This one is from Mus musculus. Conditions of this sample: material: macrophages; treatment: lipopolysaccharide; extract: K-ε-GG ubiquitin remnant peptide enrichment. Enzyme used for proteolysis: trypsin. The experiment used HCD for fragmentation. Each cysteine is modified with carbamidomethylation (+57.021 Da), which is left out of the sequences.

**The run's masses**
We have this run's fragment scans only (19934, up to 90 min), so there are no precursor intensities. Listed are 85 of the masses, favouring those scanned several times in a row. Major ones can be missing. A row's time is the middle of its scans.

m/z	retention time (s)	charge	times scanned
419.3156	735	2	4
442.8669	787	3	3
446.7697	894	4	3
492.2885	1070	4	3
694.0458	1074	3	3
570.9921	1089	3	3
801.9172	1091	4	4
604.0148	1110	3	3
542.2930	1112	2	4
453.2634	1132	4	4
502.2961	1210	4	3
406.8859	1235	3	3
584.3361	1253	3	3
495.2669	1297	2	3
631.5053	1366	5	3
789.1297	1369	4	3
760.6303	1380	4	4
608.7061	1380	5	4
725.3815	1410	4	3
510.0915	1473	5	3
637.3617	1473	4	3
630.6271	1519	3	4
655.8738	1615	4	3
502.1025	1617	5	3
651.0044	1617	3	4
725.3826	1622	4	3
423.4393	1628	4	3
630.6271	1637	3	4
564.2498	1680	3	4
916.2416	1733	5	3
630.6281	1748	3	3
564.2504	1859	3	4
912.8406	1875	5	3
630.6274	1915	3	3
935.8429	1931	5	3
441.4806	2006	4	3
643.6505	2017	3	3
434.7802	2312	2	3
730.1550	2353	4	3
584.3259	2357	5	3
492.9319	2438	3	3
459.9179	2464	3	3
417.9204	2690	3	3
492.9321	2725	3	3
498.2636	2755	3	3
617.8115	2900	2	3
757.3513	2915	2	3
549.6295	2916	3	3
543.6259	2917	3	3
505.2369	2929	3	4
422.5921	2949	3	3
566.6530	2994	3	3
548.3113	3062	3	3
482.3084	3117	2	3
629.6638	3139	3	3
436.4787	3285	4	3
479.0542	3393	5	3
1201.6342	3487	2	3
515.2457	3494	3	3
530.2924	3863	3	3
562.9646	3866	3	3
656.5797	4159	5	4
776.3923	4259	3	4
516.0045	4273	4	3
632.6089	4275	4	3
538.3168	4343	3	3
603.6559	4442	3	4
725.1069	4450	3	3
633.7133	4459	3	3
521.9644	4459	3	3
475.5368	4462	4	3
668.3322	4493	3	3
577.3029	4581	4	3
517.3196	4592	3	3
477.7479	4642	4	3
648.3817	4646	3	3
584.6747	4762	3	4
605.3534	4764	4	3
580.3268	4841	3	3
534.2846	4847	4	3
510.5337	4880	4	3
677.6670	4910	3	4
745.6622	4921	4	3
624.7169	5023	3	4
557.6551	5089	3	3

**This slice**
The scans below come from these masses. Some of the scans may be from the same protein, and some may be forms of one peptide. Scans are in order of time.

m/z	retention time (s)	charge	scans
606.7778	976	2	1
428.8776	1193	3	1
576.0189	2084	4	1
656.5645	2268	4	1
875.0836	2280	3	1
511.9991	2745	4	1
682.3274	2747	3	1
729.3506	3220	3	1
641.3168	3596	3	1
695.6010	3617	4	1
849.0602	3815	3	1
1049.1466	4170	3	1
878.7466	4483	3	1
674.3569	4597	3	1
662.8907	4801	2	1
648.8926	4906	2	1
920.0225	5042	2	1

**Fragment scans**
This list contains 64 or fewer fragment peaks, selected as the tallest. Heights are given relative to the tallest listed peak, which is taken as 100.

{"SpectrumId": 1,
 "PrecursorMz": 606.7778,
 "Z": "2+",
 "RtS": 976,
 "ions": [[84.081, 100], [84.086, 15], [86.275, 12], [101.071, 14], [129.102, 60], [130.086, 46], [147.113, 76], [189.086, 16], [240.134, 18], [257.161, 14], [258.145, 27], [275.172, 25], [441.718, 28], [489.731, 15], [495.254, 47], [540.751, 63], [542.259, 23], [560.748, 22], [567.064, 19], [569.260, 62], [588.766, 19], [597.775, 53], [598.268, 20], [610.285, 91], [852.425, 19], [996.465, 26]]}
Proposed peptide: ESGSK[GG]DGYQK
Conf.: confident
Fragment assignments: 84.081 is K-NH3 immonium, 101.071 is Q immonium, 129.102 is y1-H2O+, 130.086 is y1-NH3+, 147.113 is y1+, 189.086 is a2+, 257.161 is y2-H2O+, 258.145 is y2-NH3+, 275.172 is y2+, 489.731 is y8-H2O++, 495.254 is y4+, 542.259 is y9++, 597.775 is precursor-H2O++, 598.268 is precursor-NH3++, 610.285 is y5+, 852.425 is y6+, 996.465 is y8+

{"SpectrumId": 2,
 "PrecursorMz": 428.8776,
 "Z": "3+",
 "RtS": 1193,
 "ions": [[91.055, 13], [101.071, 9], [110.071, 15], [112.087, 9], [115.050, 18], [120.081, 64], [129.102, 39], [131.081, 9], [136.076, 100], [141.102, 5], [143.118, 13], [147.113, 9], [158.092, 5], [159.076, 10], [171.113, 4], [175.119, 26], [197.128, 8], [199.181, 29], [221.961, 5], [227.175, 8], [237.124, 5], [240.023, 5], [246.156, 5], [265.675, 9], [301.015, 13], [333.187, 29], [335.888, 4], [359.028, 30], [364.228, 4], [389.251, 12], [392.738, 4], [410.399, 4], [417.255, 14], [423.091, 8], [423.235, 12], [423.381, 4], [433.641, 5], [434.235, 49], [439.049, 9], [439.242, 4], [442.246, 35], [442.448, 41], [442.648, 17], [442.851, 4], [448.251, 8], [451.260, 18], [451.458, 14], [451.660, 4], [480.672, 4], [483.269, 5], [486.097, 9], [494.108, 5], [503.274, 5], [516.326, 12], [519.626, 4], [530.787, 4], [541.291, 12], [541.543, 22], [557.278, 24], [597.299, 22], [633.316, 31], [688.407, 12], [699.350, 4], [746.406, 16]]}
Proposed peptide: ASK[GG]DATYTSAR
Conf.: confident
Fragment assignments: 112.087 is R-NH3 immonium, 131.081 is a2+, 136.076 is Y immonium, 158.092 is y1-NH3+, 159.076 is b2+, 175.119 is y1+, 246.156 is y2+, 333.187 is y3+, 434.235 is y4+, 597.299 is y5+

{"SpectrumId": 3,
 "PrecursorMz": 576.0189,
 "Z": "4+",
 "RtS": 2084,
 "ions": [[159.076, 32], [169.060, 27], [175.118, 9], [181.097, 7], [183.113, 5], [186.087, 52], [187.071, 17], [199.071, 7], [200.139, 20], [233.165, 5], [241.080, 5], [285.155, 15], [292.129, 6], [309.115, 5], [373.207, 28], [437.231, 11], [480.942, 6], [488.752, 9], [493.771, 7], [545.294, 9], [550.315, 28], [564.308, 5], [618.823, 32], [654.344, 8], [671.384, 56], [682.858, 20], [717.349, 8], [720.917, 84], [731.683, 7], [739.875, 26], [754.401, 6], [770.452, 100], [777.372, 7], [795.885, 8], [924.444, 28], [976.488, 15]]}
Proposed peptide: DAYQESENGAFLSHK[GG]HPEK
Conf.: fairly confident
Fragment assignments: 159.076 is a2+, 169.060 is b2-H2O+, 187.071 is b2+, 373.207 is y3+, 488.752 is y7++, 545.294 is y8++, 618.823 is y9++, 654.344 is y10++, 682.858 is y11++, 739.875 is y12++, 795.885 is y13-NH3++, 976.488 is y7+

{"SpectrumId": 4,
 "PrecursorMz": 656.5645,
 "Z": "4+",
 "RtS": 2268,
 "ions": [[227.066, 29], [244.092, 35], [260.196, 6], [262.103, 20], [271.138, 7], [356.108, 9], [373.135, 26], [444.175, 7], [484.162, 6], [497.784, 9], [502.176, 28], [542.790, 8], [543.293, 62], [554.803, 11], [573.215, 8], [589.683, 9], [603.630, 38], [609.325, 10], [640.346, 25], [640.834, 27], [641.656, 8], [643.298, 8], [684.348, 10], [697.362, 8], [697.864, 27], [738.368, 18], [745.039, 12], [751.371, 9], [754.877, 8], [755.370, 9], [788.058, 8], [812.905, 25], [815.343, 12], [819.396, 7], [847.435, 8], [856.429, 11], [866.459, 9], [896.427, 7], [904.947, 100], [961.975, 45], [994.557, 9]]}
Proposed peptide: [Acetyl]-SDQEAK[GG]PSTEDLGDKKEGEYIK
Conf.: confident
Fragment assignments: 227.066 is b2-H2O+, 244.092 is int(DQ), 260.196 is y2+, 356.108 is b3-NH3+, 373.135 is b3+, 444.175 is int(DQEA), 484.162 is b4-H2O+, 497.784 is y8++, 502.176 is b4+, 573.215 is b5+, 603.630 is y16+++, 609.325 is y5+, 640.346 is y11++, 684.348 is y17+++, 697.864 is y12++, 738.368 is y6+, 812.905 is y14++, 815.343 is b6+, 856.429 is y15++, 866.459 is y7+, 896.427 is y16-NH3++, 904.947 is y16++, 994.557 is y8+

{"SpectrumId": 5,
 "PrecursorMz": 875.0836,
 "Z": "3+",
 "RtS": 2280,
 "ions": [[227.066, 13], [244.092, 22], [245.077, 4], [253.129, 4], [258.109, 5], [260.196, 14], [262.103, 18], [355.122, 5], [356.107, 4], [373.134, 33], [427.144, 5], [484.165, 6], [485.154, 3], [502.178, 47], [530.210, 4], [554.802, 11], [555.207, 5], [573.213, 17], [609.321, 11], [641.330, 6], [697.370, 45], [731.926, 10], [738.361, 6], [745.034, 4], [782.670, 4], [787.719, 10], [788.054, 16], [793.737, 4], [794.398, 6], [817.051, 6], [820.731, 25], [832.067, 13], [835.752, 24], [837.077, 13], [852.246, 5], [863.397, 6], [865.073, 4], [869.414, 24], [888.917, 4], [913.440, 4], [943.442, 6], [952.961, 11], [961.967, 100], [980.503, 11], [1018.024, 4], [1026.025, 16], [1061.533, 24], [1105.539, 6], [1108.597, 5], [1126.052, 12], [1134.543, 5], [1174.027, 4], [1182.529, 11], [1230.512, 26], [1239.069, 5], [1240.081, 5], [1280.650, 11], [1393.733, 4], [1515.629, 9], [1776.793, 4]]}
Same neutral mass as scan 4, in a different charge state and at about the same time. A modification may sit on another residue here, which would move the fragments between the two sites. Shared peaks include scan 4's b3+, b4+, b5+, y2+, y5+ and y6+.
Proposed peptide: [Acetyl]-SDQEAKPSTEDLGDKK[GG]EGEYIK
Conf.: fairly confident
Fragment assignments: 227.066 is b2-H2O+, 244.092 is int(DQ), 245.077 is b2+, 258.109 is int(QE), 260.196 is y2+, 355.122 is b3-H2O+, 356.107 is b3-NH3+, 373.134 is b3+, 484.165 is b4-H2O+, 485.154 is b4-NH3+, 502.178 is b4+, 530.210 is int(PSTED), 554.802 is y8++, 555.207 is b5-H2O+, 573.213 is b5+, 609.321 is y5+, 697.370 is y11++, 738.361 is y6+, 832.067 is y21+++, 869.414 is precursor-NH3+++, 913.440 is y15++, 943.442 is b16++, 952.961 is y16-H2O++, 961.967 is y16++, 980.503 is y7+, 1026.025 is y17++, 1061.533 is y18++, 1108.597 is y8+, 1126.052 is y19++, 1182.529 is b20++, 1230.512 is b11+, 1239.069 is b21++, 1280.650 is y10+, 1393.733 is y11+, 1515.629 is b14+

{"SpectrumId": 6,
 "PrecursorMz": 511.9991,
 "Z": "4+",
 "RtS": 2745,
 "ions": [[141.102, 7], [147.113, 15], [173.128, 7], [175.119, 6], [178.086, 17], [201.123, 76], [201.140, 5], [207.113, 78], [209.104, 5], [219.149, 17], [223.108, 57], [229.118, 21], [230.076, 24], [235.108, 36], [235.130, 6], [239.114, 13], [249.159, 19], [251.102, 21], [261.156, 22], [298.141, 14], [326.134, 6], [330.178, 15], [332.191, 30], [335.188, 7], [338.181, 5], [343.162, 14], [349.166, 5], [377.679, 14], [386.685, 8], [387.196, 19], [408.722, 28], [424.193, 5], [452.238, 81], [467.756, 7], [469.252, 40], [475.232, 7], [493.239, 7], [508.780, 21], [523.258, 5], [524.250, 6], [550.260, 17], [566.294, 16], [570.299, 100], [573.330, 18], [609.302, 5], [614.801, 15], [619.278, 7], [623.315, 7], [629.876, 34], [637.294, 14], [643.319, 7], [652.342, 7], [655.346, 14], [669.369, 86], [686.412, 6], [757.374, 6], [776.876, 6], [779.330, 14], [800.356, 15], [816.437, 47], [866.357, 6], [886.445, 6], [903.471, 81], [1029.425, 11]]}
Proposed peptide: YSK[GG]GSYNDLSFVTHANK
Conf.: confident
Fragment assignments: 147.113 is y1+, 173.128 is int(LS-CO), 201.123 is int(LS), 207.113 is int(SF-CO), 209.104 is int(HA), 223.108 is a2+, 229.118 is int(DL), 230.076 is int(ND), 235.108 is int(SF), 235.130 is y4++, 239.114 is int(TH), 251.102 is b2+, 261.156 is y2+, 330.178 is int(SK[GG]), 332.191 is y3+, 335.188 is y6++, 338.181 is int(VTH), 343.162 is int(NDL), 387.196 is int(SK[GG]G), 408.722 is y7++, 424.193 is int(THAN), 452.238 is y8++, 469.252 is y4+, 475.232 is b3-H2O+, 493.239 is b3+, 508.780 is y9++, 550.260 is b4+, 566.294 is y10++, 570.299 is y5+, 609.302 is a5+, 614.801 is y11-NH3++, 619.278 is b5-H2O+, 623.315 is y11++, 637.294 is b5+, 652.342 is y6-NH3+, 669.369 is y6+, 776.876 is y14++, 800.356 is b6+, 816.437 is y7+, 886.445 is y8-NH3+, 903.471 is y8+, 1029.425 is b8+

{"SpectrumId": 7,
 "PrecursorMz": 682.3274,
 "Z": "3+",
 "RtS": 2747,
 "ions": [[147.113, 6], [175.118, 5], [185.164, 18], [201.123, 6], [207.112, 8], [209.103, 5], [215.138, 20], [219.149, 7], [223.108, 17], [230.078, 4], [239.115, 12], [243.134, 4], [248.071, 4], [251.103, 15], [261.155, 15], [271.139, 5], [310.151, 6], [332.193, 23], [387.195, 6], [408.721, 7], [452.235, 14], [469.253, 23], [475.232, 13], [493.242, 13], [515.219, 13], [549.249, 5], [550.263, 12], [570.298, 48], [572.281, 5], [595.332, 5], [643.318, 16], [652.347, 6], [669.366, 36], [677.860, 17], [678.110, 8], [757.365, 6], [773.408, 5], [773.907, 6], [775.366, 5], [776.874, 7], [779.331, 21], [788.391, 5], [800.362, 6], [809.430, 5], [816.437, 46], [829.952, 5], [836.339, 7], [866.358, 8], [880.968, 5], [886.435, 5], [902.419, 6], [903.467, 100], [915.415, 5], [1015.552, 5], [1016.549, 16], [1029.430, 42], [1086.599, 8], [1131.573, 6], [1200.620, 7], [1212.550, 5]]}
The same neutral mass as scan 6, in a different charge state and at about the same time. The peaks in common include scan 6's y4+, y5+, y6+, y7+, y7++, y8+, y8++ and y14++.
Proposed peptide: YSK[GG]GSYNDLSFVTHANK
Conf.: confident
Fragment assignments: 147.113 is y1+, 201.123 is int(LS), 209.103 is int(HA), 223.108 is a2+, 230.078 is int(ND), 239.115 is int(TH), 251.103 is b2+, 261.155 is y2+, 310.151 is b5-H2O++, 332.193 is y3+, 408.721 is y7++, 452.235 is y8++, 469.253 is y4+, 475.232 is b3-H2O+, 493.242 is b3+, 515.219 is b8++, 550.263 is b4+, 570.298 is y5+, 652.347 is y6-NH3+, 669.366 is y6+, 776.874 is y14++, 800.362 is b6+, 816.437 is y7+, 886.435 is y8-NH3+, 903.467 is y8+, 1016.549 is y9+, 1029.430 is b8+, 1131.573 is y10+

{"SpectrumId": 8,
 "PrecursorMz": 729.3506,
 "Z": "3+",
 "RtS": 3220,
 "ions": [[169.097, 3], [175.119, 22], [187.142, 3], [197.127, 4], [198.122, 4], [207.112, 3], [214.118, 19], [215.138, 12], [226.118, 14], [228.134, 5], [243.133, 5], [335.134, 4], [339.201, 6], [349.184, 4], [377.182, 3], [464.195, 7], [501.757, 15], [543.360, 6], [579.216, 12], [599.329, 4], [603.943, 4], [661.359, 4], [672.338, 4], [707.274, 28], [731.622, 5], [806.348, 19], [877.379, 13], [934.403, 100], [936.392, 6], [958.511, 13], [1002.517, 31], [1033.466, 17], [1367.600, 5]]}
Proposed peptide: AAAYSK[GG]LGNYVGAVQDCER
Conf.: confident
Fragment assignments: 175.119 is y1+, 214.118 is b3+, 228.134 is int(VQ), 335.134 is int(GNY), 349.184 is a4+, 377.182 is b4+, 464.195 is y3+, 579.216 is y4+, 707.274 is y5+, 806.348 is y6+, 877.379 is y7+, 934.403 is y8+, 1033.466 is y9+, 1367.600 is y12+

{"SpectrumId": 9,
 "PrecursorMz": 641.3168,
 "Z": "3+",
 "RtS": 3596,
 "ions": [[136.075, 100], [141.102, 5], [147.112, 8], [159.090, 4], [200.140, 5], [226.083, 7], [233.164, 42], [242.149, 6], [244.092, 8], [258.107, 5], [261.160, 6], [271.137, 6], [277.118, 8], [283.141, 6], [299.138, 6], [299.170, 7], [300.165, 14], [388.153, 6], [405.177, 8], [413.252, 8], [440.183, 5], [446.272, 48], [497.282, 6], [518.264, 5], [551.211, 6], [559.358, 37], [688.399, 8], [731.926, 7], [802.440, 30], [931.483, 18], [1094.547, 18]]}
Proposed peptide: FLQEFYYENELGK[GG]K
Conf.: confident
Fragment assignments: 136.075 is Y immonium, 147.112 is y1+, 226.083 is int(EN-H2O), 233.164 is a2+, 242.149 is int(LQ), 244.092 is int(EN), 258.107 is int(QE), 261.160 is b2+, 277.118 is int(EF), 300.165 is int(GK[GG]), 405.177 is int(QEF), 413.252 is int(LGK[GG]), 440.183 is int(EFY), 446.272 is y3+, 518.264 is b4+, 559.358 is y4+, 688.399 is y5+, 802.440 is y6+, 931.483 is y7+, 1094.547 is y8+

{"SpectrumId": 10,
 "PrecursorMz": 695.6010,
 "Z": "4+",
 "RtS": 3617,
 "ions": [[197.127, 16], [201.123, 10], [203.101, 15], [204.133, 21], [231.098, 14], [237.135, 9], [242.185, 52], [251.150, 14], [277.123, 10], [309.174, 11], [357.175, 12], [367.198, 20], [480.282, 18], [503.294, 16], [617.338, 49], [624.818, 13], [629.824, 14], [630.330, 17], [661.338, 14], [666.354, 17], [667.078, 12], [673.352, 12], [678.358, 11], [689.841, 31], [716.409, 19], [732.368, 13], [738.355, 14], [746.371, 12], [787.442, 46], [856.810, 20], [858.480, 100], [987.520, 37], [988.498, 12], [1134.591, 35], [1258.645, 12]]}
Proposed peptide: LKTEGNEQM[Oxidation]K[GG]LENFEAAVHLYGK
Conf.: fairly confident
Other contenders: LK[GG]TEGNEQM[Oxidation]KLENFEAAVHLYGK [doubtful]
Too few site-determining ions to place the modification firmly.
Fragment assignments (best match): 203.101 is int(TE-CO), 204.133 is y2+, 231.098 is int(TE), 237.135 is int(VH), 242.185 is b2+, 251.150 is int(HL), 309.174 is y5++, 357.175 is int(LEN), 367.198 is y3+, 480.282 is y4+, 617.338 is y5+, 624.818 is y11++, 716.409 is y6+, 787.442 is y7+, 858.480 is y8+, 987.520 is y9+, 1134.591 is y10+

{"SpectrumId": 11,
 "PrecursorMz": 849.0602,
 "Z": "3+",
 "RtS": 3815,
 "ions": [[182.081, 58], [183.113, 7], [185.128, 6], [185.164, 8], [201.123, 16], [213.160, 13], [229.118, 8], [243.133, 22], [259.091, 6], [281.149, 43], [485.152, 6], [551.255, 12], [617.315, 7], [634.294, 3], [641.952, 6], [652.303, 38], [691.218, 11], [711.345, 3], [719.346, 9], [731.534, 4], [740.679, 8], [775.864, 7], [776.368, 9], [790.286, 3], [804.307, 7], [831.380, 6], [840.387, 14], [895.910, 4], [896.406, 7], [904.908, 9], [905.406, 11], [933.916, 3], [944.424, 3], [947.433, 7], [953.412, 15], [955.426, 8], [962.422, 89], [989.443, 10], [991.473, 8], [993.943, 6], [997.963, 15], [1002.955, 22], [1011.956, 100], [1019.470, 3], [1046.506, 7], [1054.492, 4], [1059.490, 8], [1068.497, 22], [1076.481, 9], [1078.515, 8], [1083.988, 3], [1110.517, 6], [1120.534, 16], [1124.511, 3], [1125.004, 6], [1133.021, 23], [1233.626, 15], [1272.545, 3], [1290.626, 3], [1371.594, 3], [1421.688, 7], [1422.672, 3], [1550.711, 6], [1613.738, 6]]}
Proposed peptide: IADNHTPK[GG]ELGMEEEDVIEVY
Conf.: confident
Fragment assignments: 182.081 is y1+, 185.128 is b2+, 185.164 is int(VI-CO), 201.123 is int(EV-CO), 213.160 is int(VI), 229.118 is int(EV), 243.133 is int(EL), 259.091 is int(EE), 281.149 is y2+, 551.255 is b5+, 617.315 is b10++, 634.294 is b6-H2O+, 652.303 is b6+, 711.345 is b12++, 775.864 is b13++, 776.368 is b13++ M+1, 831.380 is b14-H2O++, 840.387 is b14++, 895.910 is b15-H2O++, 896.406 is b15-NH3++, 904.908 is b15++, 905.406 is b15++ M+1, 947.433 is y15++, 953.412 is b16-H2O++, 962.422 is b16++, 989.443 is y16-NH3++, 997.963 is y16++, 1002.955 is b17-H2O++, 1011.956 is b17++, 1059.490 is b18-H2O++, 1068.497 is b18++, 1120.534 is b9+, 1124.511 is y9+, 1133.021 is b19++, 1233.626 is b10+, 1290.626 is b11+, 1421.688 is b12+, 1550.711 is b13+

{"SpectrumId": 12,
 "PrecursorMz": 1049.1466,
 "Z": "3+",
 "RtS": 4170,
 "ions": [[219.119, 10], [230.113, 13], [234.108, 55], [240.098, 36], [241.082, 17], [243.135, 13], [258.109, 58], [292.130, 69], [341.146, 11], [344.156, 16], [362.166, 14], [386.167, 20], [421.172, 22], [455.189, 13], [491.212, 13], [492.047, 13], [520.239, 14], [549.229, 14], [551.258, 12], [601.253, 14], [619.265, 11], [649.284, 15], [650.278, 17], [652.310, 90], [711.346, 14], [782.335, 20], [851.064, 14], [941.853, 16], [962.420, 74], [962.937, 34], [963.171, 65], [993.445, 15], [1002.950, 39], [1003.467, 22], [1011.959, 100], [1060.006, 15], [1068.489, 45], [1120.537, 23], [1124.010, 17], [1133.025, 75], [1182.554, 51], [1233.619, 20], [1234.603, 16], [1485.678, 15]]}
Against scan 11, the neutral mass is about 600.26 Da heavier. Shared peaks include that scan's b6+, b9+, b10+, b12++, b16++, b17++, b18++ and b19++. Shifted by that mass: that scan's y1+ to 782.335 (y7+ here).
Proposed peptide: IADNHTPK[GG]ELGMEEEDVIEVYQEQTGG
Conf.: confident
Fragment assignments: 230.113 is int(QT), 234.108 is y3+, 240.098 is int(QE-H2O), 243.135 is int(EL), 258.109 is int(QE), 292.130 is int(YQ), 344.156 is y4-H2O+, 362.166 is y4+, 386.167 is int(QEQ), 421.172 is int(YQE), 491.212 is y5+, 520.239 is int(EVYQ), 549.229 is int(YQEQ), 551.258 is b5+, 601.253 is y6-H2O+, 619.265 is y6+, 652.310 is b6+, 711.346 is b12++, 782.335 is y7+, 962.420 is b16++, 1002.950 is b17-H2O++, 1011.959 is b17++, 1068.489 is b18++, 1120.537 is b9+, 1124.010 is b19-H2O++, 1133.025 is b19++, 1182.554 is b20++, 1233.619 is b10+

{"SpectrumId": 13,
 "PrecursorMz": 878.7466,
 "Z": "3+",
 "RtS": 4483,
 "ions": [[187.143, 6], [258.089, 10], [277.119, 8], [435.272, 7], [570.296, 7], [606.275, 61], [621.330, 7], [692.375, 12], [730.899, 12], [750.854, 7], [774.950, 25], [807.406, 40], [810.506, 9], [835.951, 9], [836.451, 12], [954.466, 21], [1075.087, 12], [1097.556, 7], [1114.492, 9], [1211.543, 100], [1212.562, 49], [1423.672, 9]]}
Proposed peptide: AAQGK[GG]FVTTEFEPCFDAADFIR
Conf.: fairly confident
Fragment assignments: 258.089 is int(PC), 277.119 is int(EF), 435.272 is y3+, 570.296 is b5+, 606.275 is y10++, 621.330 is y5+, 692.375 is y6+, 807.406 is y7+, 954.466 is y8+, 1114.492 is y9+, 1211.543 is y10+, 1423.672 is b12+

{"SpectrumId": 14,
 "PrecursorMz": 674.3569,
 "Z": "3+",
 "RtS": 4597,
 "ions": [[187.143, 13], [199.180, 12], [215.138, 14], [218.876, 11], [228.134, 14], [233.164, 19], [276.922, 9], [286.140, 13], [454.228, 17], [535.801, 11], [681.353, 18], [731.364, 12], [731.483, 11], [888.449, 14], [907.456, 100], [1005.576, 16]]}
Proposed peptide: LFGDVVQELLPEYK[GG]EK
Conf.: tentative
Other contenders: LFGDVVQELLPEYKEK[GG] [doubtful]
Too few site-determining ions to place the modification firmly.
Fragment assignments (best match): 228.134 is int(VQ), 233.164 is a2+, 454.228 is y6++, 681.353 is y4+, 888.449 is b8+, 907.456 is y6+

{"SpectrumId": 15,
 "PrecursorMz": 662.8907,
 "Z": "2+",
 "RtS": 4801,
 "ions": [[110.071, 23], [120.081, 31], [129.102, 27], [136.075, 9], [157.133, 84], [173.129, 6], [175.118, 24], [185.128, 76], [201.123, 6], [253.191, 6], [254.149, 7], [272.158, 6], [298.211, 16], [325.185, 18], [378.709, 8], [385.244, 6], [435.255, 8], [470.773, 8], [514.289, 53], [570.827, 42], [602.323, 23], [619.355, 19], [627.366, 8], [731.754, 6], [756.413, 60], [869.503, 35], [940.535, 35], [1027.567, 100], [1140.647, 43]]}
Proposed peptide: ALLSALHW[Dioxidation]LLR
Conf.: fairly confident
Fragment assignments: 110.071 is H immonium, 157.133 is a2+, 173.129 is int(LS-CO), 175.118 is y1+, 185.128 is b2+, 201.123 is int(LS), 254.149 is int(LSA-H2O), 272.158 is int(LSA), 298.211 is b3+, 378.709 is y5++, 385.244 is b4+, 435.255 is y6++, 470.773 is y7++, 514.289 is y8++, 570.827 is y9++, 602.323 is y4-NH3+, 619.355 is y4+, 627.366 is y10++, 756.413 is y5+, 869.503 is y6+, 940.535 is y7+, 1027.567 is y8+, 1140.647 is y9+

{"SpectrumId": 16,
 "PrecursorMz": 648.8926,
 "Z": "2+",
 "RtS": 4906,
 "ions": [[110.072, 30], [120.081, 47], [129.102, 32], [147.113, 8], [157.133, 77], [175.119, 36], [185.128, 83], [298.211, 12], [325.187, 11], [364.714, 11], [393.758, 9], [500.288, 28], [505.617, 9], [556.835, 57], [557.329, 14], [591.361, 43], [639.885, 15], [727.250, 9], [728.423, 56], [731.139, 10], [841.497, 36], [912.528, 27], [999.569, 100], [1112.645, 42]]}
Against scan 15, the neutral mass is about 28.00 Da lighter. The peaks in common include scan 15's b2+, b3+ and y1+. Moved by the same mass, divided by the ion's charge: that scan's y4+ to 591.361, y5+ to 728.423, y5++ to 364.714, y6+ to 841.497, y7+ to 912.528.
Proposed peptide: ALLSALHW[Trp->Kynurenin]LLR
Conf.: fairly confident
Fragment assignments: 110.072 is H immonium, 157.133 is a2+, 175.119 is y1+, 185.128 is b2+, 298.211 is b3+, 364.714 is y5++, 500.288 is y8++, 556.835 is y9++, 591.361 is y4+, 639.885 is precursor-H2O++, 728.423 is y5+, 841.497 is y6+, 912.528 is y7+, 999.569 is y8+, 1112.645 is y9+

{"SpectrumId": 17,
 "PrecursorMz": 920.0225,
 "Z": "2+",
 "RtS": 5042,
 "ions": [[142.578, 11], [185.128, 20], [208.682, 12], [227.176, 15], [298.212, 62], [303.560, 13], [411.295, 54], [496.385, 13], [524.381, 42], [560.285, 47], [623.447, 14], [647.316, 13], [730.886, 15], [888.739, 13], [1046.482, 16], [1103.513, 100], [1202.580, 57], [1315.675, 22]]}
Proposed peptide: ALLLLLVGGVDQSPQGMK
Conf.: confident
Fragment assignments: 185.128 is b2+, 227.176 is int(LL), 298.212 is b3+, 411.295 is b4+, 496.385 is a5+, 524.381 is b5+, 560.285 is y5+, 647.316 is y6+, 1046.482 is y10+, 1103.513 is y11+, 1202.580 is y12+, 1315.675 is y13+

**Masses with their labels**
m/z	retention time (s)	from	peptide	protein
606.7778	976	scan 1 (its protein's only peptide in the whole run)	ESGSK[GG]DGYQK	Mcoln2 (rests on one peptide)
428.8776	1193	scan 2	ASK[GG]DATYTSAR	Mcm7
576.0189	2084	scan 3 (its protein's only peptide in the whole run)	DAYQESENGAFLSHK[GG]HPEK	Arid5b (rests on one peptide)
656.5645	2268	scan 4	[Acetyl]-SDQEAK[GG]PSTEDLGDKKEGEYIK	Sumo1
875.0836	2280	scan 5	[Acetyl]-SDQEAKPSTEDLGDKK[GG]EGEYIK	Sumo1
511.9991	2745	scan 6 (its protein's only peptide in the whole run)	YSK[GG]GSYNDLSFVTHANK	Pisd (rests on one peptide)
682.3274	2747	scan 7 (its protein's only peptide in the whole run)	YSK[GG]GSYNDLSFVTHANK	Pisd (rests on one peptide)
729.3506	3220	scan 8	AAAYSK[GG]LGNYVGAVQDCER	Sgta
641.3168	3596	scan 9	FLQEFYYENELGK[GG]K	Mcm7
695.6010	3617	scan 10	LKTEGNEQM[Oxidation]K[GG]LENFEAAVHLYGK (site uncertain)	Sgta
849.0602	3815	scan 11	IADNHTPK[GG]ELGMEEEDVIEVY	Sumo1
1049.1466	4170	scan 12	IADNHTPK[GG]ELGMEEEDVIEVYQEQTGG	Sumo1
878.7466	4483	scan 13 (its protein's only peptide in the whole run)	AAQGK[GG]FVTTEFEPCFDAADFIR	Gatm (rests on one peptide)
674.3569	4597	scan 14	LFGDVVQELLPEYK[GG]EK (uncertain)	Mcm7, if the peptide is right
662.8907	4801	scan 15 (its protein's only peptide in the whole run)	ALLSALHW[Dioxidation]LLR	Med24 (rests on one peptide)
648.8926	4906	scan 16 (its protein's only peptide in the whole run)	ALLSALHW[Trp->Kynurenin]LLR	Med24 (rests on one peptide)
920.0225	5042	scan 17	ALLLLLVGGVDQSPQGMK	Mcm7

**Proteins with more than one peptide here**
- Scans 2, 9 and 17: 3 peptides of DNA replication licensing factor MCM7 (Mcm7, Q61881). These scans cover residues 16-29, 353-370 and 594-604 of its 719 residues. Scan 14 may belong here too.
- Scans 4, 5, 11 and 12: 3 peptides of Small ubiquitin-related modifier 1 (Sumo1, P63166). These scans cover residues 2-23 and 71-97 of its 101 residues.
- Scans 8 and 10: 2 peptides of Small glutamine-rich tetratricopeptide repeat-containing protein alpha (Sgta, Q8BJU0). These scans cover residues 95-117 and 133-151 of its 315 residues.